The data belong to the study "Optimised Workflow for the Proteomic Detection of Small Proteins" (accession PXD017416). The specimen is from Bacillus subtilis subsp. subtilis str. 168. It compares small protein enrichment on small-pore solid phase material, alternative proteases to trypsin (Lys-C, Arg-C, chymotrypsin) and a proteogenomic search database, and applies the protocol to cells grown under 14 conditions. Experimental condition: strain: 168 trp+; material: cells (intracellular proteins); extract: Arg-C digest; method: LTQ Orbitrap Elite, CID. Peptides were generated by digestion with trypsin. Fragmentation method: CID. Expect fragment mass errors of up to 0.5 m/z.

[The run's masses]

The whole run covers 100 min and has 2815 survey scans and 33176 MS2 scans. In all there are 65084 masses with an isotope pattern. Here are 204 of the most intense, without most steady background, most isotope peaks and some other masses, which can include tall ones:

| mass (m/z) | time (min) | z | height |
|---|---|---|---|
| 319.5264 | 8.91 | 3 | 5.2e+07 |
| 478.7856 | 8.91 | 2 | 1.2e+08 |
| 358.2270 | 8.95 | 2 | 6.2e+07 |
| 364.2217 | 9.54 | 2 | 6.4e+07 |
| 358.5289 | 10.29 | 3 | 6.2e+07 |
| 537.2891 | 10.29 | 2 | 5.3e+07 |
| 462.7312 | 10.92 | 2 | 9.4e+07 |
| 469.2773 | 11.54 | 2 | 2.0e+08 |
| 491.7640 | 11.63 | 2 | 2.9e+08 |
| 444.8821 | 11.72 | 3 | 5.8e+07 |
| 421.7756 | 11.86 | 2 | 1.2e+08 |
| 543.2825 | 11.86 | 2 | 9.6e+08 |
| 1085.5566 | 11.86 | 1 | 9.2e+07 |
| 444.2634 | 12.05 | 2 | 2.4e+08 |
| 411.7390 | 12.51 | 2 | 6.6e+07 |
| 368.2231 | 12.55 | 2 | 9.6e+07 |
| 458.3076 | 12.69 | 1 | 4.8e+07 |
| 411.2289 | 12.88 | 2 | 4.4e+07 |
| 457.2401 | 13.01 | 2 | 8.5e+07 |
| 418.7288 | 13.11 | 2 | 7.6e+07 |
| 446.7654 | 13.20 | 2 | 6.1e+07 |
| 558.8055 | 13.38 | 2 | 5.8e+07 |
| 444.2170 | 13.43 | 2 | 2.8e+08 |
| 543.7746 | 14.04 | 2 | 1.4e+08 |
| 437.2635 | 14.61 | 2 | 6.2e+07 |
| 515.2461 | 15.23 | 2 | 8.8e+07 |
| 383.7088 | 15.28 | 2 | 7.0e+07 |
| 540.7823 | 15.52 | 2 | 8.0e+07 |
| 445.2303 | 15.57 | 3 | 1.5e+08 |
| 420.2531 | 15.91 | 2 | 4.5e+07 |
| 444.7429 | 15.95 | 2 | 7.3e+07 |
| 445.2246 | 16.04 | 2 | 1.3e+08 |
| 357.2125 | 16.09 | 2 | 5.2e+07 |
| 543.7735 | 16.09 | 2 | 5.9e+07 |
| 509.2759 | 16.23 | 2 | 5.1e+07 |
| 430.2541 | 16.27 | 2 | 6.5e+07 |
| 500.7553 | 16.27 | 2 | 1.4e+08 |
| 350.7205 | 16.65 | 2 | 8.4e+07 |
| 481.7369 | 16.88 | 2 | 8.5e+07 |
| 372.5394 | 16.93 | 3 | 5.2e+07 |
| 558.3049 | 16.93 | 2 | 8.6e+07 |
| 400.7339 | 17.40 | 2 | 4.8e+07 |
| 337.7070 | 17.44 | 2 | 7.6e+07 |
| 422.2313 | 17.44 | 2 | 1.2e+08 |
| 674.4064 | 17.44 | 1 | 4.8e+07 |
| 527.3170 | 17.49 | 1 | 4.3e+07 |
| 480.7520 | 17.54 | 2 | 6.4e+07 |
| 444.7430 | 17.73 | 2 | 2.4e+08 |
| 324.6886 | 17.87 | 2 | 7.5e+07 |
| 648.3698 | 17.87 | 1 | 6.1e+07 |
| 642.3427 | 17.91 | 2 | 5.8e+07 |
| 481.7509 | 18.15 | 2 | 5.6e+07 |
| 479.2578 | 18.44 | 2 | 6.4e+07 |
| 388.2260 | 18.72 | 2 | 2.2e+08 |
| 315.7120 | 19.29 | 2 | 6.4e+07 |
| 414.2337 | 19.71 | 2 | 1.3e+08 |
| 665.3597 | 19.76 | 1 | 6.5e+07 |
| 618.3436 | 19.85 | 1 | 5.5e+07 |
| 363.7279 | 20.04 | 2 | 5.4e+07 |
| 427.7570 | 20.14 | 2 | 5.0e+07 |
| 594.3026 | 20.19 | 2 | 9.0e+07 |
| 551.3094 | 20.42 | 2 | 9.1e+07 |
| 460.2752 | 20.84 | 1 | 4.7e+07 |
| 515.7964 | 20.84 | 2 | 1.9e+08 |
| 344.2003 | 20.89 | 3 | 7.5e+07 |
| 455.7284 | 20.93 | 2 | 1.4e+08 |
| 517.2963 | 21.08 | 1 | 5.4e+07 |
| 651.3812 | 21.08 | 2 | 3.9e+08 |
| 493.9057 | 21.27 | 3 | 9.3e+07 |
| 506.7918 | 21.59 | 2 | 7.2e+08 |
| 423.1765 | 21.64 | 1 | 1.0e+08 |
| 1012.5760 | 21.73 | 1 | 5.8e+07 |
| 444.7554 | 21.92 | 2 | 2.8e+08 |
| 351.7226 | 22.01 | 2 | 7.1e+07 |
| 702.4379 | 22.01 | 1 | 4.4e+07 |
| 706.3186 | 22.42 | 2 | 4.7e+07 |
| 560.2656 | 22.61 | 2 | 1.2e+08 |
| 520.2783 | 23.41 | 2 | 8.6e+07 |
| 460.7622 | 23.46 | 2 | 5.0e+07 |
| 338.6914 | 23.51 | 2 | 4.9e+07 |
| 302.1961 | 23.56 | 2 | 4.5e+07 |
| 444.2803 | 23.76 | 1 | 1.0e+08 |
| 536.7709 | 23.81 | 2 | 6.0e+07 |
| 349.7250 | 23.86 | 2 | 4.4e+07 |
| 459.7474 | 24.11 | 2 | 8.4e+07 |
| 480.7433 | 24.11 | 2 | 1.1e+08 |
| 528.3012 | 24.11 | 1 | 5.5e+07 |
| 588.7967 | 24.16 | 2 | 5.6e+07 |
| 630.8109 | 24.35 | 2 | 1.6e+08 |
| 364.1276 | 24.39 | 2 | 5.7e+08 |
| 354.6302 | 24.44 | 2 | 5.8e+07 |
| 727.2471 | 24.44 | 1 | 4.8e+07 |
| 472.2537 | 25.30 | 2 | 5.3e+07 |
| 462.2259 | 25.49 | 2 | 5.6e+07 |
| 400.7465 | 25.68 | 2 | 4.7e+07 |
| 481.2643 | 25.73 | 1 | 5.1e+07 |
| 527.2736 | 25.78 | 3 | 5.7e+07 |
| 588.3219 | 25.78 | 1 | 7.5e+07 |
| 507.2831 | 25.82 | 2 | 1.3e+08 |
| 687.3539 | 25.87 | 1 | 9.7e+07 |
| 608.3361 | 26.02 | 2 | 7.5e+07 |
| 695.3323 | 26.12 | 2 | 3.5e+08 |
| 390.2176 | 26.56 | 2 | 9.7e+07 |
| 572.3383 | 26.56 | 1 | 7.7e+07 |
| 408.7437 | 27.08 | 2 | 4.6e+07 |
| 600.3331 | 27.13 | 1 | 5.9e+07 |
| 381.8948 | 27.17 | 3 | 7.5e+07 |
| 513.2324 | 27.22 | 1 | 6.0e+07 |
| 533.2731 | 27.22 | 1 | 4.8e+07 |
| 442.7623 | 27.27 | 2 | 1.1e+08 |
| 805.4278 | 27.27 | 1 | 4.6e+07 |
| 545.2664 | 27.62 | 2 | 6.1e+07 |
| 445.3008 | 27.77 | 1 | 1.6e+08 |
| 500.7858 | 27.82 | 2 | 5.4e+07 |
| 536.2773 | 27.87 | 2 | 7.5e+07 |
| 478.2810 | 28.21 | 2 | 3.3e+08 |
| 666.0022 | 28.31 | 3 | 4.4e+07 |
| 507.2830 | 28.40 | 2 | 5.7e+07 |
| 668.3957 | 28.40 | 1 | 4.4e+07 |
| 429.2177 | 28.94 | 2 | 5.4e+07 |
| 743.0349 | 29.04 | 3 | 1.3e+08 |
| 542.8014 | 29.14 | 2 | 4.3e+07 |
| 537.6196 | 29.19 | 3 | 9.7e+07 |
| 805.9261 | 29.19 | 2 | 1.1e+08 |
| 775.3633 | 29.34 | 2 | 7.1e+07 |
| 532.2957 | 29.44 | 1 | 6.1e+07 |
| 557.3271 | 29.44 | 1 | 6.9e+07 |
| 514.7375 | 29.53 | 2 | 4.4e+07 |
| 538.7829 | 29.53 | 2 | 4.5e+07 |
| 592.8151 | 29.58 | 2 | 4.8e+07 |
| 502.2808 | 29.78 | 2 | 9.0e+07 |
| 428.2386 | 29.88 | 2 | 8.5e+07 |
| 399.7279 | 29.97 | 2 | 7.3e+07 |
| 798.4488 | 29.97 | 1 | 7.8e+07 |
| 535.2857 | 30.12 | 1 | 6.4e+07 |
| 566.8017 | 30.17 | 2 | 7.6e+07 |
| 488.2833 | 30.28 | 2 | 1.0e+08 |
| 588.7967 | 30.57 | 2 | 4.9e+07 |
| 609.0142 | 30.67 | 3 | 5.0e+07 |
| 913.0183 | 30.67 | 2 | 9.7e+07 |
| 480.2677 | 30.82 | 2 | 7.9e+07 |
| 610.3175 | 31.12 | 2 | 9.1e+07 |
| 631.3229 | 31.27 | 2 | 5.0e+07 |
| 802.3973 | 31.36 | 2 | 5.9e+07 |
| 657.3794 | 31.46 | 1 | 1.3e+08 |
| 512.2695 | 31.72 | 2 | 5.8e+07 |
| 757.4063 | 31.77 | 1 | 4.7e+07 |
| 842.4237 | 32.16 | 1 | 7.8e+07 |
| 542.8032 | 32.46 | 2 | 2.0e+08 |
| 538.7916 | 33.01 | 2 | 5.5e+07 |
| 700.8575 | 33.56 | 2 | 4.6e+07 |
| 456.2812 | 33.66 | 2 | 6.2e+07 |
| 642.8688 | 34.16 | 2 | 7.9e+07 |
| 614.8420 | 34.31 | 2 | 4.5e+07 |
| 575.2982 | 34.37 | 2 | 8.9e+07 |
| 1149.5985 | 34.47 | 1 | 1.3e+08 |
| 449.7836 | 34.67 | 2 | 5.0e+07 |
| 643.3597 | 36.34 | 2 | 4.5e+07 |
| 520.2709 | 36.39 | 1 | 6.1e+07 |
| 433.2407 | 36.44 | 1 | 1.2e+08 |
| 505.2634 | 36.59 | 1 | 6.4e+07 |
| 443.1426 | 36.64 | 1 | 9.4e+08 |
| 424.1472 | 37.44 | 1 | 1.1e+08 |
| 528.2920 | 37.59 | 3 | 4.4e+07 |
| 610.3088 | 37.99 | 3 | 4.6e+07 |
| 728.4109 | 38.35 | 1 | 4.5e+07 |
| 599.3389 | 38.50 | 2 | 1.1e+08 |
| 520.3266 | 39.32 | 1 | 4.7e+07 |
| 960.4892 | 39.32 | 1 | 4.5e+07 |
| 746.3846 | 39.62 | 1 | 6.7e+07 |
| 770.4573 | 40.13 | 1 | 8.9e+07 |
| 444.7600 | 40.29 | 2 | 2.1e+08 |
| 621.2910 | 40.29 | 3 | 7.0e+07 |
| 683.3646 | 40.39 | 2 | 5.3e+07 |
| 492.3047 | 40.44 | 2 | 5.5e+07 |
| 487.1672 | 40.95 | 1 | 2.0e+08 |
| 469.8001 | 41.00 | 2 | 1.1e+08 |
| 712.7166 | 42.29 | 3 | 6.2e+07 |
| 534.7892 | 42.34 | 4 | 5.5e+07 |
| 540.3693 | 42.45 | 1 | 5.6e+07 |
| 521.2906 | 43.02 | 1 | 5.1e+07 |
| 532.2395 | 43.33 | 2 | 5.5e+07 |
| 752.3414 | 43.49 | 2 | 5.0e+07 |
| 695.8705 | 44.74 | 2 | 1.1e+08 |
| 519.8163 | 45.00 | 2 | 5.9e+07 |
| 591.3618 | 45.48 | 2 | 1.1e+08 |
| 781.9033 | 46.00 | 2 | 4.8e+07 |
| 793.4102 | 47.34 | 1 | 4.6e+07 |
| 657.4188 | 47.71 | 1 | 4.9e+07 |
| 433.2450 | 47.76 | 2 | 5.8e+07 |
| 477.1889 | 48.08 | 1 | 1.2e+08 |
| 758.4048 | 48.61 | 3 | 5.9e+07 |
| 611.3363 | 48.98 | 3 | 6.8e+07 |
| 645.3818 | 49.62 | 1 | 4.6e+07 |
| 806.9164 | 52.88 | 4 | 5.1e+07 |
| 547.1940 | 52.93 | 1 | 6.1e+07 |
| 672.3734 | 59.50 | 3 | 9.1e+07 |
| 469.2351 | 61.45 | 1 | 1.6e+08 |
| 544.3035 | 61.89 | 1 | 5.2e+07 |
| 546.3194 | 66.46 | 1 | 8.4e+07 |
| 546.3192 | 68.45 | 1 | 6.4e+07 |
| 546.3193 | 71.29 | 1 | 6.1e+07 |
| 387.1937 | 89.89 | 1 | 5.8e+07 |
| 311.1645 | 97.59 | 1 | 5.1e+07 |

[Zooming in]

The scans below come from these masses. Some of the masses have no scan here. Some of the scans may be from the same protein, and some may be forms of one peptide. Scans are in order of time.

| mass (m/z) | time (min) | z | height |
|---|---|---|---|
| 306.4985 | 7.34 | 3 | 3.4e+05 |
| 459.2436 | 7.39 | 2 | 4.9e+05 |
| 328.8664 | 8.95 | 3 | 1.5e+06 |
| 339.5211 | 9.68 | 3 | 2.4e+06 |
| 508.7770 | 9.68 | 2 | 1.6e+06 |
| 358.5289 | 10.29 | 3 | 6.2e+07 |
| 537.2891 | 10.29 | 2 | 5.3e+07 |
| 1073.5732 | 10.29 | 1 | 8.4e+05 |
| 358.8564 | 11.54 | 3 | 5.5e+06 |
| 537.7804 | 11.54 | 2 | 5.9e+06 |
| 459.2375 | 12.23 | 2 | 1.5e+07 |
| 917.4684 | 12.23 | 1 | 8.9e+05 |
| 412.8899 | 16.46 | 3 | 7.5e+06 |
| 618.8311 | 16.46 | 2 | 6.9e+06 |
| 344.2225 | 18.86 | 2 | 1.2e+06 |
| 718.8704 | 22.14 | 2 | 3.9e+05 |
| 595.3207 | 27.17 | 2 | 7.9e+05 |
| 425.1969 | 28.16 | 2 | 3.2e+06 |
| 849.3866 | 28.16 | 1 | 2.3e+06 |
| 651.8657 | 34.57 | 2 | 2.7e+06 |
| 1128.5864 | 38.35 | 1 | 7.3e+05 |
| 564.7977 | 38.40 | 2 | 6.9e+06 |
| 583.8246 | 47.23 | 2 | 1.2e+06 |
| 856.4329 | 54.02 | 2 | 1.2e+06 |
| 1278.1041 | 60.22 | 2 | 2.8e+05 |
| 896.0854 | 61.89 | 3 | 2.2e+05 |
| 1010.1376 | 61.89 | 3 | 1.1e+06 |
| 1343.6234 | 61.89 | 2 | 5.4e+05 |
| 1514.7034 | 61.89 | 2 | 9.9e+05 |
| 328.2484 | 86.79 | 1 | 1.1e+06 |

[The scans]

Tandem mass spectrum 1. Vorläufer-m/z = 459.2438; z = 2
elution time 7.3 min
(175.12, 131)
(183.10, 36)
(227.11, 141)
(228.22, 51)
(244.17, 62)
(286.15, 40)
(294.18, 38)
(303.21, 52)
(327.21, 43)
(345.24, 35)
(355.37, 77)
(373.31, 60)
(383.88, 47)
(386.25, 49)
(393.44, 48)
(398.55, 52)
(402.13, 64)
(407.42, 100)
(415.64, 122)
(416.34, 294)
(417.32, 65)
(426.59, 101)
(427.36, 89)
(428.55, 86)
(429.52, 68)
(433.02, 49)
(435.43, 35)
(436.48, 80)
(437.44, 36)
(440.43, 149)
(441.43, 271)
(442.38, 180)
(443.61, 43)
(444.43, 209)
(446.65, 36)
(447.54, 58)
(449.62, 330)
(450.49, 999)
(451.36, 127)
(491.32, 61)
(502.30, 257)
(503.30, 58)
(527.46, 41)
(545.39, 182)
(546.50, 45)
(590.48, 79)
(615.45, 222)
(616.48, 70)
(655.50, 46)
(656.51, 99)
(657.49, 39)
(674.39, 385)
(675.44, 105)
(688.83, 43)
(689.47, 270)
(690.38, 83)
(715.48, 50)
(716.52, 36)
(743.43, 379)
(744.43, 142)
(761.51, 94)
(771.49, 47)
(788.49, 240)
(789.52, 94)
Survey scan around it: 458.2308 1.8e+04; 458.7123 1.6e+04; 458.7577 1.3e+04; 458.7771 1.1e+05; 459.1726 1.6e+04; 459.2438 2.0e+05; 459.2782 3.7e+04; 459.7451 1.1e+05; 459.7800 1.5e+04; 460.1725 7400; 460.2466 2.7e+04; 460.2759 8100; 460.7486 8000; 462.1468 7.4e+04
Annotation:
  175.12 y1
  227.11 b2-NH3
  244.17 b2
  303.21 y2
  345.24 a3
  373.31 b3
  416.34 y3
  417.32 y3 isotope
  450.49 prec-H2O 2+
  502.30 b4
  503.30 b4 isotope
  545.39 y4
  546.50 y4 isotope
  615.45 b5
  616.48 b5 isotope
  674.39 y5
  675.44 y5 isotope
  715.48 a6
  743.43 b6
  744.43 b6 isotope
Match: SREEIQR
ID confidence: confident

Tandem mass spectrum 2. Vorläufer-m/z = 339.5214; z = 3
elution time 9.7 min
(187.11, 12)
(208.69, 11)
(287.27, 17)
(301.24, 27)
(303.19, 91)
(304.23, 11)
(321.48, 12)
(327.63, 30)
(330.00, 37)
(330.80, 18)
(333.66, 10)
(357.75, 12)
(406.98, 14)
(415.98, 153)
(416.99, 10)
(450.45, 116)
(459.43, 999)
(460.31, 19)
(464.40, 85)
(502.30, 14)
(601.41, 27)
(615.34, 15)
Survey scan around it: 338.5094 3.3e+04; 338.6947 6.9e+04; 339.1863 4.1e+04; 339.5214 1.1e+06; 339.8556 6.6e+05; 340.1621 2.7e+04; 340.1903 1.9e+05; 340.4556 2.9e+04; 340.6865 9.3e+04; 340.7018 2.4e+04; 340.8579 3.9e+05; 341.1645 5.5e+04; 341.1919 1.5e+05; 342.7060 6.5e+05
Annotation:
  301.24 b5 2+
  303.19 y2
  415.98 y6 2+
  450.45 y7-H2O 2+
  459.43 y7 2+
  601.41 b5
Match: VSREEIQR
ID confidence: confident

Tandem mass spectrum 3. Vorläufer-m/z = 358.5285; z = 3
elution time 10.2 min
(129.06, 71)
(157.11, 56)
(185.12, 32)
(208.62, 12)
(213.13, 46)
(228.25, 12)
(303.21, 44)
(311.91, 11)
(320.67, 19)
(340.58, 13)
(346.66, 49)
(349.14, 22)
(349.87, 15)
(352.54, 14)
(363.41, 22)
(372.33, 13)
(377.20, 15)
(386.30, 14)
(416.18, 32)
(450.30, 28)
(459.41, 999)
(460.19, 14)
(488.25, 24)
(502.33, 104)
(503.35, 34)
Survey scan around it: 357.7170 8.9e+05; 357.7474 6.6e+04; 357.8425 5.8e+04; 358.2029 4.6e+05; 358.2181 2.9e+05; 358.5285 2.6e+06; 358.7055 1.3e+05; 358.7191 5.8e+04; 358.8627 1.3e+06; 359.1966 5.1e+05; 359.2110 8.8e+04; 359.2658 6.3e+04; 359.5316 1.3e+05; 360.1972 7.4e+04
Annotation:
  129.06 a2
  303.21 y2
  416.18 y3
  459.41 y7 2+
Match: GVSREEIQR
ID confidence: probable

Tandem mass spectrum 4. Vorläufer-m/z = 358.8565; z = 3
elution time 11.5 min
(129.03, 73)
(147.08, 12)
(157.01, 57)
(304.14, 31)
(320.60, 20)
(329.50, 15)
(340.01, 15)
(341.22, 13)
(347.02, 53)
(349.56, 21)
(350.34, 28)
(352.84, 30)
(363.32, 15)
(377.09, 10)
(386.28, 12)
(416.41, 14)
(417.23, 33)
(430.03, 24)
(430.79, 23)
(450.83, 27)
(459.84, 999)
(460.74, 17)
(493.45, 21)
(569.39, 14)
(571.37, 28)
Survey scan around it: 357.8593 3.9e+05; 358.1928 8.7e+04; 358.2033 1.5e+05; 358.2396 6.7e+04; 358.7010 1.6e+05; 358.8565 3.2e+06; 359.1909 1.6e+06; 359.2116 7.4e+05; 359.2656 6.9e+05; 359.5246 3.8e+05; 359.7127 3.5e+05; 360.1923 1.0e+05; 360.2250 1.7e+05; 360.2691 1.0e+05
Annotation:
  129.03 a2
  304.14 y2
  417.23 y3
  459.84 y7 2+
Match: GVSREEIQ(+0.98)R
ID confidence: confident

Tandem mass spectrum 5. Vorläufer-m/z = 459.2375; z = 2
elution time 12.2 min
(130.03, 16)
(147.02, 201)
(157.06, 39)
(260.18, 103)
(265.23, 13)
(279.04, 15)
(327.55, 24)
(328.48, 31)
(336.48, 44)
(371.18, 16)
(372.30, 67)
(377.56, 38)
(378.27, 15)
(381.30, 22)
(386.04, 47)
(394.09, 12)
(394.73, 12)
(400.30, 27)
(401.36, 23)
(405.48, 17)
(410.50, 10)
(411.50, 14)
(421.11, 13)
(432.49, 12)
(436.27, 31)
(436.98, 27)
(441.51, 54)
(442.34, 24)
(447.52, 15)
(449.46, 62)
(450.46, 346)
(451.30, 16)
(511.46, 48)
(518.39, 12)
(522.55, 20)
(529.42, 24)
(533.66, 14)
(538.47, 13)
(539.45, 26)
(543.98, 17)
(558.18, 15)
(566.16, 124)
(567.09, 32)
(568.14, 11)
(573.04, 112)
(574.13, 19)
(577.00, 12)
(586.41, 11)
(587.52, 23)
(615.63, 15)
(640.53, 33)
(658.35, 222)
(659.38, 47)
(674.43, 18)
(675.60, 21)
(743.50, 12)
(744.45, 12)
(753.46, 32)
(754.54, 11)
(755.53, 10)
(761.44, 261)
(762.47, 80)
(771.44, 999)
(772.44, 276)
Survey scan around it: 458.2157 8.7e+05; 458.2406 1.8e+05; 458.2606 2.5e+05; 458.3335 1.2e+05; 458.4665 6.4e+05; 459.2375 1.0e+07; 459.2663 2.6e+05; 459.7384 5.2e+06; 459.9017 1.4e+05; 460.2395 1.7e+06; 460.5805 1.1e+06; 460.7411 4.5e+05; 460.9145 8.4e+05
Relative to scan 3, the neutral mass is about 156.10 Da lighter. Moved by the same mass, divided by the ion's charge: scan 3's y2 to 147.02 (y1 here), y3 to 260.18 (y2 here), y7 2+ to 381.30 (y6 2+ here).
Annotation:
  147.02 y1
  157.06 b2
  260.18 y2
  381.30 y6 2+
  400.30 b4
  450.46 prec-H2O 2+
  529.42 b5
  658.35 b6
  659.38 b6 isotope
  753.46 b7-H2O
  754.54 b7-H2O isotope
  761.44 y6
  762.47 y6 isotope
  771.44 b7
  772.44 b7 isotope
Match: GVSREEIQ
ID confidence: confident

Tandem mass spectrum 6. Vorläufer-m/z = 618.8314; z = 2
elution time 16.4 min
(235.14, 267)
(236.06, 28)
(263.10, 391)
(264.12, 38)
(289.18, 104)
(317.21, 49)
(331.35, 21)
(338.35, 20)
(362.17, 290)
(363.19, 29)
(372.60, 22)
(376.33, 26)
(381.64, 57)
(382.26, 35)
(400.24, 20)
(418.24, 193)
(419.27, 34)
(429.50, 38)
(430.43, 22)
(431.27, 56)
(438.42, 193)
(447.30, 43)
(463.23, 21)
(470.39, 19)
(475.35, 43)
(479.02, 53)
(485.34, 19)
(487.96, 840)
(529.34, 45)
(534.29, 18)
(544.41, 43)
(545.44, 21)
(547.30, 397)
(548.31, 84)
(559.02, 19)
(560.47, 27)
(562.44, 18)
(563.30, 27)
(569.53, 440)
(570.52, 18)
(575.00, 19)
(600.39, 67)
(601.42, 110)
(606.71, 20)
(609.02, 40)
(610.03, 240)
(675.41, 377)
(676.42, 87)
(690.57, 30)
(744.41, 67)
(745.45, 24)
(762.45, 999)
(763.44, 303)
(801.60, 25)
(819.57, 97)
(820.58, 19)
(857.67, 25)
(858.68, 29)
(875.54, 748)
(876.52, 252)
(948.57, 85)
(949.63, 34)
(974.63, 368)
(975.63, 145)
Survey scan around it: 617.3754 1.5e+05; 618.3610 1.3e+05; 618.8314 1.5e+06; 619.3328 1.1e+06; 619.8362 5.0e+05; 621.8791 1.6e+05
Annotation:
  235.14 a2
  263.10 b2
  289.18 y3
  362.17 b3
  363.19 b3 isotope
  418.24 y4
  419.27 y4 isotope
  438.42 y8 2+
  447.30 a4
  475.35 b4
  487.96 y9 2+
  529.34 y5-H2O
  544.41 b5-H2O
  547.30 y5
  548.31 y5 isotope
  562.44 b5
  569.53 y10 2+
  610.03 prec-H2O 2+
  675.41 y6
  676.42 y6 isotope
  690.57 b6
  744.41 y7-H2O
  762.45 y7
  763.44 y7 isotope
  801.60 b7-H2O
  819.57 b7
  820.58 b7 isotope
  875.54 y8
  876.52 y8 isotope
  948.57 b8
  949.63 b8 isotope
  974.63 y9
  975.63 y9 isotope
Match: VYVLSKEEGGR
ID confidence: confident

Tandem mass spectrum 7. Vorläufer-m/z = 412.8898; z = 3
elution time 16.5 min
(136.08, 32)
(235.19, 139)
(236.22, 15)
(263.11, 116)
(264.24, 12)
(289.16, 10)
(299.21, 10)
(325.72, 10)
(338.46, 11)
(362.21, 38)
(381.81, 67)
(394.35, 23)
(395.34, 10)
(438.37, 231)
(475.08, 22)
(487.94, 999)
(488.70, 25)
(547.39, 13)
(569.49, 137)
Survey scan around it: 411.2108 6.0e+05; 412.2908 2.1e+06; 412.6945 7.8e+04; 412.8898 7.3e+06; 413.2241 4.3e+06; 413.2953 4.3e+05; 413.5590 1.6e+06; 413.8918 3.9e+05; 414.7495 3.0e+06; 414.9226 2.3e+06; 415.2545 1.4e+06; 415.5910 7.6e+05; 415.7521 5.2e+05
Same neutral mass as scan 6, in a different charge state and at about the same time. Shared peaks include that scan's b2, b3, y3, y8 2+, y9 2+ and y10 2+.
Annotation:
  136.08 imm Y
  235.19 a2
  263.11 b2
  289.16 y3
  362.21 b3
  381.81 y7 2+
  438.37 y8 2+
  475.08 b8 2+
  487.94 y9 2+
  569.49 y10 2+
Match: VYVLSKEEGGR
ID confidence: confident

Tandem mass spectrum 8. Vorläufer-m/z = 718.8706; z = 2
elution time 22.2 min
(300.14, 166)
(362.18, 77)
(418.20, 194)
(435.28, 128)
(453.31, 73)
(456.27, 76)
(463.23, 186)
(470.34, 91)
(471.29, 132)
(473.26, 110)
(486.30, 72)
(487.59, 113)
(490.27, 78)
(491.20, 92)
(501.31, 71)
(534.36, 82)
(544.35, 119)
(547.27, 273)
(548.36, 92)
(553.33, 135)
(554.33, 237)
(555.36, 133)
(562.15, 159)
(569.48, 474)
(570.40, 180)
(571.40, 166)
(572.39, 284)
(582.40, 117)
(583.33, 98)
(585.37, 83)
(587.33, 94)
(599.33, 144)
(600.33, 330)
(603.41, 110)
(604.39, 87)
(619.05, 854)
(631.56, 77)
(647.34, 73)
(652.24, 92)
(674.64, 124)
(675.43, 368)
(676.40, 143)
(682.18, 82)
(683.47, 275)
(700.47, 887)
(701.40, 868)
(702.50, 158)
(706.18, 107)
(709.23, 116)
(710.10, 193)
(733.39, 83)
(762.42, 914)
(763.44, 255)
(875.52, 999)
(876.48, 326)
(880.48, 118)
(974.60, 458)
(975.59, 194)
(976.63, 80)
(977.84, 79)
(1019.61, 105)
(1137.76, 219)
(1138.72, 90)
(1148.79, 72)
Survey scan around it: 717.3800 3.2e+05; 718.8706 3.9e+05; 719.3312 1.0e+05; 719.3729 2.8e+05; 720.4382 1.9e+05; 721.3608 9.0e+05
Against scan 6, the neutral mass is about 200.08 Da heavier. Recurring here: scan 6's y4, y5, y6, y7, y8, y9 and y10 2+. Moved by the same mass: that scan's b2 to 463.23 (b4 here), b7 to 1019.61 (b9 here), b8 to 1148.79 (b10 here).
Annotation:
  300.14 b3
  418.20 y4
  435.28 a4
  463.23 b4
  501.31 b9-H2O 2+
  534.36 a5
  544.35 b5-H2O
  547.27 y5
  548.36 y5 isotope
  569.48 y10 2+
  619.05 y11 2+
  647.34 a6
  675.43 y6
  676.40 y6 isotope
  683.47 y12 2+
  710.10 prec-H2O 2+
  762.42 y7
  763.44 y7 isotope
  875.52 y8
  876.48 y8 isotope
  974.60 y9
  975.59 y9 isotope
  1019.61 b9
  1137.76 y10
  1138.72 y10 isotope
  1148.79 b10
Match: AEVYVLSKEEGGR
ID confidence: confident

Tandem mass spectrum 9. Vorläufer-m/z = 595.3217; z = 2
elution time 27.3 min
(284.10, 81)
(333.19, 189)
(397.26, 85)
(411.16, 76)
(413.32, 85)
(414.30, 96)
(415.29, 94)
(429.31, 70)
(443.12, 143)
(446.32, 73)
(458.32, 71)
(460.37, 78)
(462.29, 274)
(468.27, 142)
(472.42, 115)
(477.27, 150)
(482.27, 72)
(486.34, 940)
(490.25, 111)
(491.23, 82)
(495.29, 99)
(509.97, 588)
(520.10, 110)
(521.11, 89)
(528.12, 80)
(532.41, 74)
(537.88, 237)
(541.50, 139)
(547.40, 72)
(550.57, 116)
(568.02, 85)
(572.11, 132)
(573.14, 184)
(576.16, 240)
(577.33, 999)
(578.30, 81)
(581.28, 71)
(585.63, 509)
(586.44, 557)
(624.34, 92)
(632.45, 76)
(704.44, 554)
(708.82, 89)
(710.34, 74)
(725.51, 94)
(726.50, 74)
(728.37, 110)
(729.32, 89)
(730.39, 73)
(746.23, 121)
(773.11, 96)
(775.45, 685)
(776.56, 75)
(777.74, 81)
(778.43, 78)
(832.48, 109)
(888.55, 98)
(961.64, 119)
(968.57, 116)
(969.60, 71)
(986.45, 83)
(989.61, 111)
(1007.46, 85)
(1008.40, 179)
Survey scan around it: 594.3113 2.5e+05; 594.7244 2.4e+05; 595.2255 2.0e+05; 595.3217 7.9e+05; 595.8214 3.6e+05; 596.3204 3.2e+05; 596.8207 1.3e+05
Annotation:
  333.19 y3
  397.26 b4-H2O
  415.29 b4
  458.32 a5
  462.29 y4
  468.27 b5-H2O
  486.34 b5
  495.29 y9 2+
  581.28 b6-H2O
  586.44 prec-H2O 2+
  704.44 y6
  710.34 b7-H2O
  728.37 b7
  775.45 y7
  776.56 y7 isotope
  888.55 y8
  989.61 y9
Match: ISTIAIEEGTR
ID confidence: confident

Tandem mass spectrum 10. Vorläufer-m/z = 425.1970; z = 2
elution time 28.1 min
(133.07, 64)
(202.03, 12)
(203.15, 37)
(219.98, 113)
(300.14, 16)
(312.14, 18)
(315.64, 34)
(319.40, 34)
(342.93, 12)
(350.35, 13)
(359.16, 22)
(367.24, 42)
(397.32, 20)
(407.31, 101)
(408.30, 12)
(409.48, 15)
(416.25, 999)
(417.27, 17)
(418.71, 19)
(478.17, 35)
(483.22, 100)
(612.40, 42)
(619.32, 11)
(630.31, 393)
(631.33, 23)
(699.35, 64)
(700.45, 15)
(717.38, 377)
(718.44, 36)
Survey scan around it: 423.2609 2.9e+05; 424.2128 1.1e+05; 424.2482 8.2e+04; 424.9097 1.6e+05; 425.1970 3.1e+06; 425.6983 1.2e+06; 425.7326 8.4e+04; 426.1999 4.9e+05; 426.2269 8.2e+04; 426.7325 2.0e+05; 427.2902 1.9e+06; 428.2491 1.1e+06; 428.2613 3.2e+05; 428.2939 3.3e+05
Annotation:
  133.07 y1
  203.15 y2-NH3
  219.98 y2
  315.64 b5 2+
  359.16 b6 2+
  367.24 y3
  416.25 prec-H2O 2+
  483.22 b4
  612.40 b5-H2O
  630.31 b5
  631.33 b5 isotope
  699.35 b6-H2O
  700.45 b6-H2O isotope
  717.38 b6
  718.44 b6 isotope
Match: HTPFFSN
ID confidence: probable

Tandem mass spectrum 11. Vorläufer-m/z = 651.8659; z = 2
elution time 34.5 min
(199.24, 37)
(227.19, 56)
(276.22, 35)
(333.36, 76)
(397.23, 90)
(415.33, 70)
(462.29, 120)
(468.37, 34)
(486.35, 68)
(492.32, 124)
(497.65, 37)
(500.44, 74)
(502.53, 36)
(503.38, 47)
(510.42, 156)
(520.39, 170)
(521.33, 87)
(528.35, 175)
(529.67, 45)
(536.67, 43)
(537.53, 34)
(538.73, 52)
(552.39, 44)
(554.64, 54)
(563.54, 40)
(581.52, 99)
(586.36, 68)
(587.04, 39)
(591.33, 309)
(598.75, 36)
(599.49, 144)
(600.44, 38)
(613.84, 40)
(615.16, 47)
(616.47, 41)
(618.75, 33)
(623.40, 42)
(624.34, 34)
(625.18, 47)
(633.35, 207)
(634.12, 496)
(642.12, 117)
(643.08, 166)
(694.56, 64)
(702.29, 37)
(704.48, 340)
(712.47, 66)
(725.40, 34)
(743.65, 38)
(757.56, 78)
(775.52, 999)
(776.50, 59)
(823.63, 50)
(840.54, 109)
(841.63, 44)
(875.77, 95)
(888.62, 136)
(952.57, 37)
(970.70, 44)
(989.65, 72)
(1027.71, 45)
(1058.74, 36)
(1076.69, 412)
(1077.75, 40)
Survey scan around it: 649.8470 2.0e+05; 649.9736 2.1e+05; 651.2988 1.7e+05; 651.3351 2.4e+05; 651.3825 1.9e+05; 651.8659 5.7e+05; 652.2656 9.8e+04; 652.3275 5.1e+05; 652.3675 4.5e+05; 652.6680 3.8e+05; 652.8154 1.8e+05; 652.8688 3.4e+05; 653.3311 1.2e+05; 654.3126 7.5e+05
Compared with scan 9, this peptide measures about 113.09 Da heavier. The peaks in common include that scan's y3, y4, y6, y7, y8 and y9. Shifted by that mass: scan 9's b4 to 528.35 (b5 here), b5 to 599.49 (b6 here), b7 to 841.63 (b8 here).
Annotation:
  199.24 a2
  276.22 y2
  333.36 y3
  397.23 b4-H2O
  415.33 b4
  462.29 y4
  500.44 a5
  510.42 b5-H2O
  528.35 b5
  581.52 b6-H2O
  591.33 y5
  599.49 b6
  600.44 b6 isotope
  643.08 prec-H2O 2+
  694.56 b7-H2O
  704.48 y6
  712.47 b7
  757.56 y7-H2O
  775.52 y7
  776.50 y7 isotope
  823.63 b8-H2O
  841.63 b8
  888.62 y8
  952.57 b9-H2O
  970.70 b9
  989.65 y9
  1027.71 b10
  1058.74 y10-H2O
  1076.69 y10
  1077.75 y10 isotope
Match: LISTIAIEEGTR
ID confidence: confident

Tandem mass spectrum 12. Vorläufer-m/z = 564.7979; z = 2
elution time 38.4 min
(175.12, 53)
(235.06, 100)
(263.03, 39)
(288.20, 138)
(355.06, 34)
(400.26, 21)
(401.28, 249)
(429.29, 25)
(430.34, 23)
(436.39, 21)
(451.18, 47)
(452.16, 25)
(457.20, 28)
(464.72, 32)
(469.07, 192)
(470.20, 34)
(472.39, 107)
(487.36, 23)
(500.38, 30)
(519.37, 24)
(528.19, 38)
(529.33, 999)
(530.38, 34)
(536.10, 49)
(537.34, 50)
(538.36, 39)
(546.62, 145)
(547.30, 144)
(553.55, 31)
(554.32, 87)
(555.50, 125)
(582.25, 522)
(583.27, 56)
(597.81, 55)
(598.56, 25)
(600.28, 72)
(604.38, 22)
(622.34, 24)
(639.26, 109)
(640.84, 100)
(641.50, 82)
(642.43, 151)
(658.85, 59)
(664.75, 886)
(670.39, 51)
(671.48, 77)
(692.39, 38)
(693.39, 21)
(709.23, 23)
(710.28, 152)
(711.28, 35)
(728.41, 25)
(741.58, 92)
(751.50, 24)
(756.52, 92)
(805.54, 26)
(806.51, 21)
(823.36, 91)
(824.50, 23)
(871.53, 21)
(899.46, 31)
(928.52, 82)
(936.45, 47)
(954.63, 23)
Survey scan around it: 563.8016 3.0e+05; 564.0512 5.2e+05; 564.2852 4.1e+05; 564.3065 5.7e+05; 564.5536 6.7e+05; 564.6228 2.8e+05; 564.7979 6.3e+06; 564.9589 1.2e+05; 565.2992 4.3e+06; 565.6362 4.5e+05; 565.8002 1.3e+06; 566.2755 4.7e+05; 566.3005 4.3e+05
Annotation:
  175.12 y1
  288.20 y2
  355.06 b4-H2O
  401.28 y3
  469.07 b5-H2O
  472.39 y4
  529.33 y5
  530.38 y5 isotope
  582.25 b6-H2O
  600.28 b6
  639.26 b7-H2O
  642.43 y6
  710.28 b8-H2O
  728.41 b8
  756.52 y7
  823.36 b9-H2O
  871.53 y8
  928.52 y9
  936.45 b10-H2O
  954.63 b10
Match: EAGDNIGALLR
ID confidence: confident

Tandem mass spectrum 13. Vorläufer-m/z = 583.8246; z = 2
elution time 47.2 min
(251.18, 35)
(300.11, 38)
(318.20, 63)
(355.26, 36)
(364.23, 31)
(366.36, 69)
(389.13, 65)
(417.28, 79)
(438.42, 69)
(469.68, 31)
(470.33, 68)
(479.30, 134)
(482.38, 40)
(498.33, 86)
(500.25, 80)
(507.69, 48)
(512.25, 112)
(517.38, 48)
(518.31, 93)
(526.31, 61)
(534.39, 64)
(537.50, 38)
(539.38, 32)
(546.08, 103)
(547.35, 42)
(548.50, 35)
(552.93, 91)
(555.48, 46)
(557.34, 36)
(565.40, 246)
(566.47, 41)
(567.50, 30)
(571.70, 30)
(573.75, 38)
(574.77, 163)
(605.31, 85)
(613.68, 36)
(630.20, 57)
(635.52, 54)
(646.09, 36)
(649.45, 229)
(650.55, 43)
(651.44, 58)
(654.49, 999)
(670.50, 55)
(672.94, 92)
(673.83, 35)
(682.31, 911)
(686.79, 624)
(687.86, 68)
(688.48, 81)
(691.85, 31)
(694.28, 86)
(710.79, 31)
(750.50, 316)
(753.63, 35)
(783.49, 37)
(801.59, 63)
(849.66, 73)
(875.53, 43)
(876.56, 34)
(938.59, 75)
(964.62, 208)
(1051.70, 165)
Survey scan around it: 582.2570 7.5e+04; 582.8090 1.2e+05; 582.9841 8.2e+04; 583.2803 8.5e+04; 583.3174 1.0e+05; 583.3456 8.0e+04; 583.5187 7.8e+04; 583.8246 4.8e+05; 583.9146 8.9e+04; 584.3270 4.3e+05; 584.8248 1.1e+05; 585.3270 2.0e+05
Annotation:
  300.11 b3-H2O
  318.20 b3
  366.36 y3
  417.28 b4
  479.30 y4
  500.25 b5-H2O
  518.31 b5
  547.35 a6
  557.34 b6-H2O
  574.77 prec-H2O 2+
  649.45 y6
  650.55 y6 isotope
  670.50 b7-H2O
  688.48 b7
  750.50 y7
  783.49 b8-H2O
  801.59 b8
  849.66 y8
  938.59 b9
  964.62 y9
  1051.70 b10
Match: TTDVTGIIHLP
ID confidence: confident

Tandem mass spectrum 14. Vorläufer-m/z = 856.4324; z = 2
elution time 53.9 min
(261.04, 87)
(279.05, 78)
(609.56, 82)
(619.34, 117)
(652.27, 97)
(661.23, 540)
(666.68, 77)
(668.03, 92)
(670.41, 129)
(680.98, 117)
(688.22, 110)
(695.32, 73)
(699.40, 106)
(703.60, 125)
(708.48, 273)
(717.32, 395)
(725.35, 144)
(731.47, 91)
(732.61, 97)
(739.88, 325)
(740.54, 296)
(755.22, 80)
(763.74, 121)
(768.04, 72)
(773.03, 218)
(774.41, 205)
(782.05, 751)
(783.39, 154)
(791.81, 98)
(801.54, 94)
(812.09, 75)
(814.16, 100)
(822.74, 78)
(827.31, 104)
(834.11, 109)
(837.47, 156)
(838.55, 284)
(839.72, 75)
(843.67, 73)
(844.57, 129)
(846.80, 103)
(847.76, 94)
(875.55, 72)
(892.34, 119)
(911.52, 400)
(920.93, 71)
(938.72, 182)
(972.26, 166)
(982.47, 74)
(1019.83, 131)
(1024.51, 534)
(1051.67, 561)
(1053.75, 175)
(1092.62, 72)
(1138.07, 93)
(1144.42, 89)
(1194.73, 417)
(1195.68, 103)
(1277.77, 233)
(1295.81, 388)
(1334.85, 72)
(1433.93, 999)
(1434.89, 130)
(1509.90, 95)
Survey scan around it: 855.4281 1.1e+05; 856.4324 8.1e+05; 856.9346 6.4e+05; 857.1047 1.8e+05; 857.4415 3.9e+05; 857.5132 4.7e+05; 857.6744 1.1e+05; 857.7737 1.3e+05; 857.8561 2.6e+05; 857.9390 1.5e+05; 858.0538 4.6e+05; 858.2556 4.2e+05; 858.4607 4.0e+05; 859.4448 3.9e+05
Against scan 13, this peptide measures about 545.22 Da heavier. Shared peaks include scan 13's b7, b8, b9 and b10. Moved by the same mass: that scan's y3 to 911.52 (y8 here), y4 to 1024.51 (y9 here), y6 to 1194.73 (y11 here), y7 to 1295.81 (y12 here), y9 to 1509.90 (y14 here).
Annotation:
  279.05 y2
  661.23 y6
  668.03 b13 2+
  670.41 b7-H2O
  688.22 b7
  717.32 b14 2+
  774.41 y7
  782.05 b15 2+
  783.39 b8-H2O
  801.54 b8
  911.52 y8
  938.72 b9
  1024.51 y9
  1051.67 b10
  1194.73 y11
  1195.68 y11 isotope
  1277.77 b12
  1295.81 y12
  1334.85 b13
  1433.93 b14
  1434.89 b14 isotope
  1509.90 y14
Match: TTDVTGIIHLPEGVEM
ID confidence: confident

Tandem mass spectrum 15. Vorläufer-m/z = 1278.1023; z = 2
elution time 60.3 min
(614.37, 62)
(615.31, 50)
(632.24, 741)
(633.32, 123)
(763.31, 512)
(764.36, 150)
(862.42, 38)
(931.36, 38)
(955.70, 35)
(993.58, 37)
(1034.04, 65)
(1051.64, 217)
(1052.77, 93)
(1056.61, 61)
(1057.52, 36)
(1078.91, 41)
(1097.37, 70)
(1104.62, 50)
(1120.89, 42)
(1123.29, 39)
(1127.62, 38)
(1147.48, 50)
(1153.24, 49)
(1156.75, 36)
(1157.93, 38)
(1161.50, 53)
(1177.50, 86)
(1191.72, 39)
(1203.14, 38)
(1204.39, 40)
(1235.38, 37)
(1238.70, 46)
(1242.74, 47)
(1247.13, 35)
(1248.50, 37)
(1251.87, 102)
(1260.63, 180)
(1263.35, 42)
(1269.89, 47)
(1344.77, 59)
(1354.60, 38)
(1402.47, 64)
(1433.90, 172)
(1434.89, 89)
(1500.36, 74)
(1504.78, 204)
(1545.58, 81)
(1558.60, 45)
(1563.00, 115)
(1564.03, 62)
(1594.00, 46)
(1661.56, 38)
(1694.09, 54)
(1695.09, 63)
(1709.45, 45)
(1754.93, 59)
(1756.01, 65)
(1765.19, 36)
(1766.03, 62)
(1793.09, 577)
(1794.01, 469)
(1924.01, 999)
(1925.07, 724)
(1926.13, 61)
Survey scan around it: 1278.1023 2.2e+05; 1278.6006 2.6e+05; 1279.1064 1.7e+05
Compared with scan 14, the neutral mass is about 843.34 Da heavier. The peaks in common include that scan's b10 and b14. Shifted by that mass: that scan's y6 to 1504.78 (y14 here), y8 to 1754.93 (y16 here).
Annotation:
  614.37 y6-H2O
  632.24 y6
  633.32 y6 isotope
  763.31 y7
  764.36 y7 isotope
  862.42 y8
  993.58 y9
  1051.64 b10
  1052.77 b10 isotope
  1104.62 y10-H2O
  1177.50 y22 2+
  1260.63 y12-H2O
  1433.90 b14
  1434.89 b14 isotope
  1504.78 y14
  1563.00 b15
  1564.03 b15 isotope
  1694.09 b16
  1695.09 b16 isotope
  1754.93 y16
  1756.01 y16 isotope
  1793.09 b17
  1794.01 b17 isotope
  1924.01 b18
  1925.07 b18 isotope
Match: TTDVTGIIHLPEGVEMVMPGDNTE
ID confidence: probable

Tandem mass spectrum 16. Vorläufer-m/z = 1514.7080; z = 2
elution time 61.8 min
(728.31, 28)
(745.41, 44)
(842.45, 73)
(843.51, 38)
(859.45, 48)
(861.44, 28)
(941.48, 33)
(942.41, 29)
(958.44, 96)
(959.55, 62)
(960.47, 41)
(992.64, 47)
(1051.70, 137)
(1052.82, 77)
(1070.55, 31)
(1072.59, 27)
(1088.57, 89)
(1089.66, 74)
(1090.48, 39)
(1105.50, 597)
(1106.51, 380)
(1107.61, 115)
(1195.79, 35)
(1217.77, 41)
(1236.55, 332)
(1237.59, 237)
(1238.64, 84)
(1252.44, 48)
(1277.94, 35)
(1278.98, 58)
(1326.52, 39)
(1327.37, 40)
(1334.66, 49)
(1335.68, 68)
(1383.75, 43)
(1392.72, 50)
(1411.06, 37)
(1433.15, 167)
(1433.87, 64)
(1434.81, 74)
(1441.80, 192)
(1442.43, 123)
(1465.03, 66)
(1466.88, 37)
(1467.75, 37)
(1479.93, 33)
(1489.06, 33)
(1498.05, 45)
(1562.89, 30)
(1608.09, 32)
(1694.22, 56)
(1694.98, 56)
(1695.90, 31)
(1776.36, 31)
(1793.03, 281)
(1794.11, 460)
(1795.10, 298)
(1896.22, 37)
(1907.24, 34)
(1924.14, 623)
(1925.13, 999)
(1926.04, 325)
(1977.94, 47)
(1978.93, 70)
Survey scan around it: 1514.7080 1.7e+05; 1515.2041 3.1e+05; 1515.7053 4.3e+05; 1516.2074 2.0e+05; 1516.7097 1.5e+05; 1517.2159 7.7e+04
Against scan 15, this peptide measures about 473.21 Da heavier. Shared peaks include scan 15's b10, b14, b15, b17 and b18. Shifted by that mass: scan 15's y6 to 1105.50 (y10 here), y7 to 1236.55 (y11 here), y8 to 1335.68 (y12 here), y14 to 1977.94 (y18 here).
Annotation:
  1051.70 b10
  1052.82 b10 isotope
  1088.57 y10-NH3
  1089.66 y10-NH3 isotope
  1105.50 y10
  1106.51 y10 isotope
  1236.55 y11
  1237.59 y11 isotope
  1335.68 y12
  1433.87 b14
  1562.89 b15
  1793.03 b17
  1924.14 b18
  1977.94 y18
  1978.93 y18 isotope
Match: TTDVTGIIHLPEGVEMVMPGDNTEMNVE
ID confidence: probable

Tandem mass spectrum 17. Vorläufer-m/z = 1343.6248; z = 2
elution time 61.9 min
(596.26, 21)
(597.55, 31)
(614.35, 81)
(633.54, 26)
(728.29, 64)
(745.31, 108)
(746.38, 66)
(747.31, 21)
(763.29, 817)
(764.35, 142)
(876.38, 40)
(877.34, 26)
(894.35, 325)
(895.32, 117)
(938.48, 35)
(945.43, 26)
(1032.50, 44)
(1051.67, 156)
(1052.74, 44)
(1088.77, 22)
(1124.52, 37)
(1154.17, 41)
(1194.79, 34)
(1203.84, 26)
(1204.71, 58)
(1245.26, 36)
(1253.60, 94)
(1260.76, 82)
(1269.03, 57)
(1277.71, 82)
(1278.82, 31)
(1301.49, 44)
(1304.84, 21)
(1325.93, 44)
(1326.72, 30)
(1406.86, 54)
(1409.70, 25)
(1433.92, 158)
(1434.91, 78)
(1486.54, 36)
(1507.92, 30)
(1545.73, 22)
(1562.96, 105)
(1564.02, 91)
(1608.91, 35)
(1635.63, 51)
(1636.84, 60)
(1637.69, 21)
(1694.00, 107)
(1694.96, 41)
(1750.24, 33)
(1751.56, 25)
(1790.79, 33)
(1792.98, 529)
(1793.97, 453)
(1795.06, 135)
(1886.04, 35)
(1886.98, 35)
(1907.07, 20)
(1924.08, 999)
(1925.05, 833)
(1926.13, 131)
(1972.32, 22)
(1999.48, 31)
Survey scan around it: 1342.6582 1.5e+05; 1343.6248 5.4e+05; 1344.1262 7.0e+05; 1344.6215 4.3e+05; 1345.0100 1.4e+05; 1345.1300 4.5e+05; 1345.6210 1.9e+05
Compared with scan 15, this peptide measures about 131.05 Da heavier. Recurring here: scan 15's b10, b14, b15, b16, b17 and b18. Moved by the same mass: that scan's y6 to 763.29 (y7 here), y7 to 894.35 (y8 here), y9 to 1124.52 (y10 here), y14 to 1635.63 (y15 here), y16 to 1886.04 (y17 here).
Annotation:
  745.31 y7-H2O
  763.29 y7
  764.35 y7 isotope
  876.38 y8-H2O
  894.35 y8
  895.32 y8 isotope
  938.48 b9
  1051.67 b10
  1052.74 b10 isotope
  1124.52 y10
  1253.60 y11
  1277.71 b12
  1278.82 b12 isotope
  1409.70 y13
  1433.92 b14
  1434.91 b14 isotope
  1562.96 b15
  1564.02 b15 isotope
  1635.63 y15
  1694.00 b16
  1694.96 b16 isotope
  1792.98 b17
  1793.97 b17 isotope
  1886.04 y17
  1886.98 y17 isotope
  1907.07 b18-NH3
  1924.08 b18
  1925.05 b18 isotope
Match: TTDVTGIIHLPEGVEMVMPGDNTEM
ID confidence: confident

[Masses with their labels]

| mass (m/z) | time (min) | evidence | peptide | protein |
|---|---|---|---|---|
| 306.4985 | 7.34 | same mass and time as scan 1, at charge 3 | SREEIQR | tuf |
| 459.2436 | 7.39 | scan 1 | SREEIQR | tuf |
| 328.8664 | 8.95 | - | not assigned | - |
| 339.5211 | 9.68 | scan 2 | VSREEIQR | tuf |
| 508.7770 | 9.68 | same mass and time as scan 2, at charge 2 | VSREEIQR | tuf |
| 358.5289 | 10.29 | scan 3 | GVSREEIQR | tuf |
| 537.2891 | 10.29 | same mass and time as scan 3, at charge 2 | GVSREEIQR | tuf |
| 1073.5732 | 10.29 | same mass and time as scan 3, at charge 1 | GVSREEIQR | tuf |
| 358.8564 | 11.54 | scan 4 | GVSREEIQ(+0.98)R | tuf |
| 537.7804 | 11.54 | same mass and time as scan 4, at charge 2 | GVSREEIQ(+0.98)R | tuf |
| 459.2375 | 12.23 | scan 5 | GVSREEIQ | tuf |
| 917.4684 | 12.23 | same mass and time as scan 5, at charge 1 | GVSREEIQ | tuf |
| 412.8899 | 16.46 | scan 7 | VYVLSKEEGGR | tuf |
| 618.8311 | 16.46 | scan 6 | VYVLSKEEGGR | tuf |
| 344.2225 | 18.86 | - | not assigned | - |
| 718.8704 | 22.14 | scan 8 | AEVYVLSKEEGGR | tuf |
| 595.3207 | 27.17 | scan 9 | ISTIAIEEGTR | tuf |
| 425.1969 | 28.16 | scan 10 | HTPFFSN | tuf |
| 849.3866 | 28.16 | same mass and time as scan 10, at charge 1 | HTPFFSN | tuf |
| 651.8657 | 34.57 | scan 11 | LISTIAIEEGTR | tuf |
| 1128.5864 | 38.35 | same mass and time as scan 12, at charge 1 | EAGDNIGALLR | tuf |
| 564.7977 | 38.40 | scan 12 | EAGDNIGALLR | tuf |
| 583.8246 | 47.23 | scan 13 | TTDVTGIIHLP | tuf |
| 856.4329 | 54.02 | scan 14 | TTDVTGIIHLPEGVEM | tuf |
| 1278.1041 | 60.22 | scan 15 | TTDVTGIIHLPEGVEMVMPGDNTE | tuf |
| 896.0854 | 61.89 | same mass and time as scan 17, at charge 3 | TTDVTGIIHLPEGVEMVMPGDNTEM | tuf |
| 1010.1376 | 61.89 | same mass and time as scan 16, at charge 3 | TTDVTGIIHLPEGVEMVMPGDNTEMNVE | tuf |
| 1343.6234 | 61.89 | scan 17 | TTDVTGIIHLPEGVEMVMPGDNTEM | tuf |
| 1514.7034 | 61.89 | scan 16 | TTDVTGIIHLPEGVEMVMPGDNTEMNVE | tuf |
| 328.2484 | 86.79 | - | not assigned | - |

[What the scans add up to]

- Scans 1, 2, 3, 4, 5, 6, 7, 8, 9, 10, 11, 12, 13, 14, 15, 16 and 17: 15 peptides of Elongation factor Tu (tuf, P33166). These scans cover residues 272-291, 309-328 and 337-376 of its 396 residues.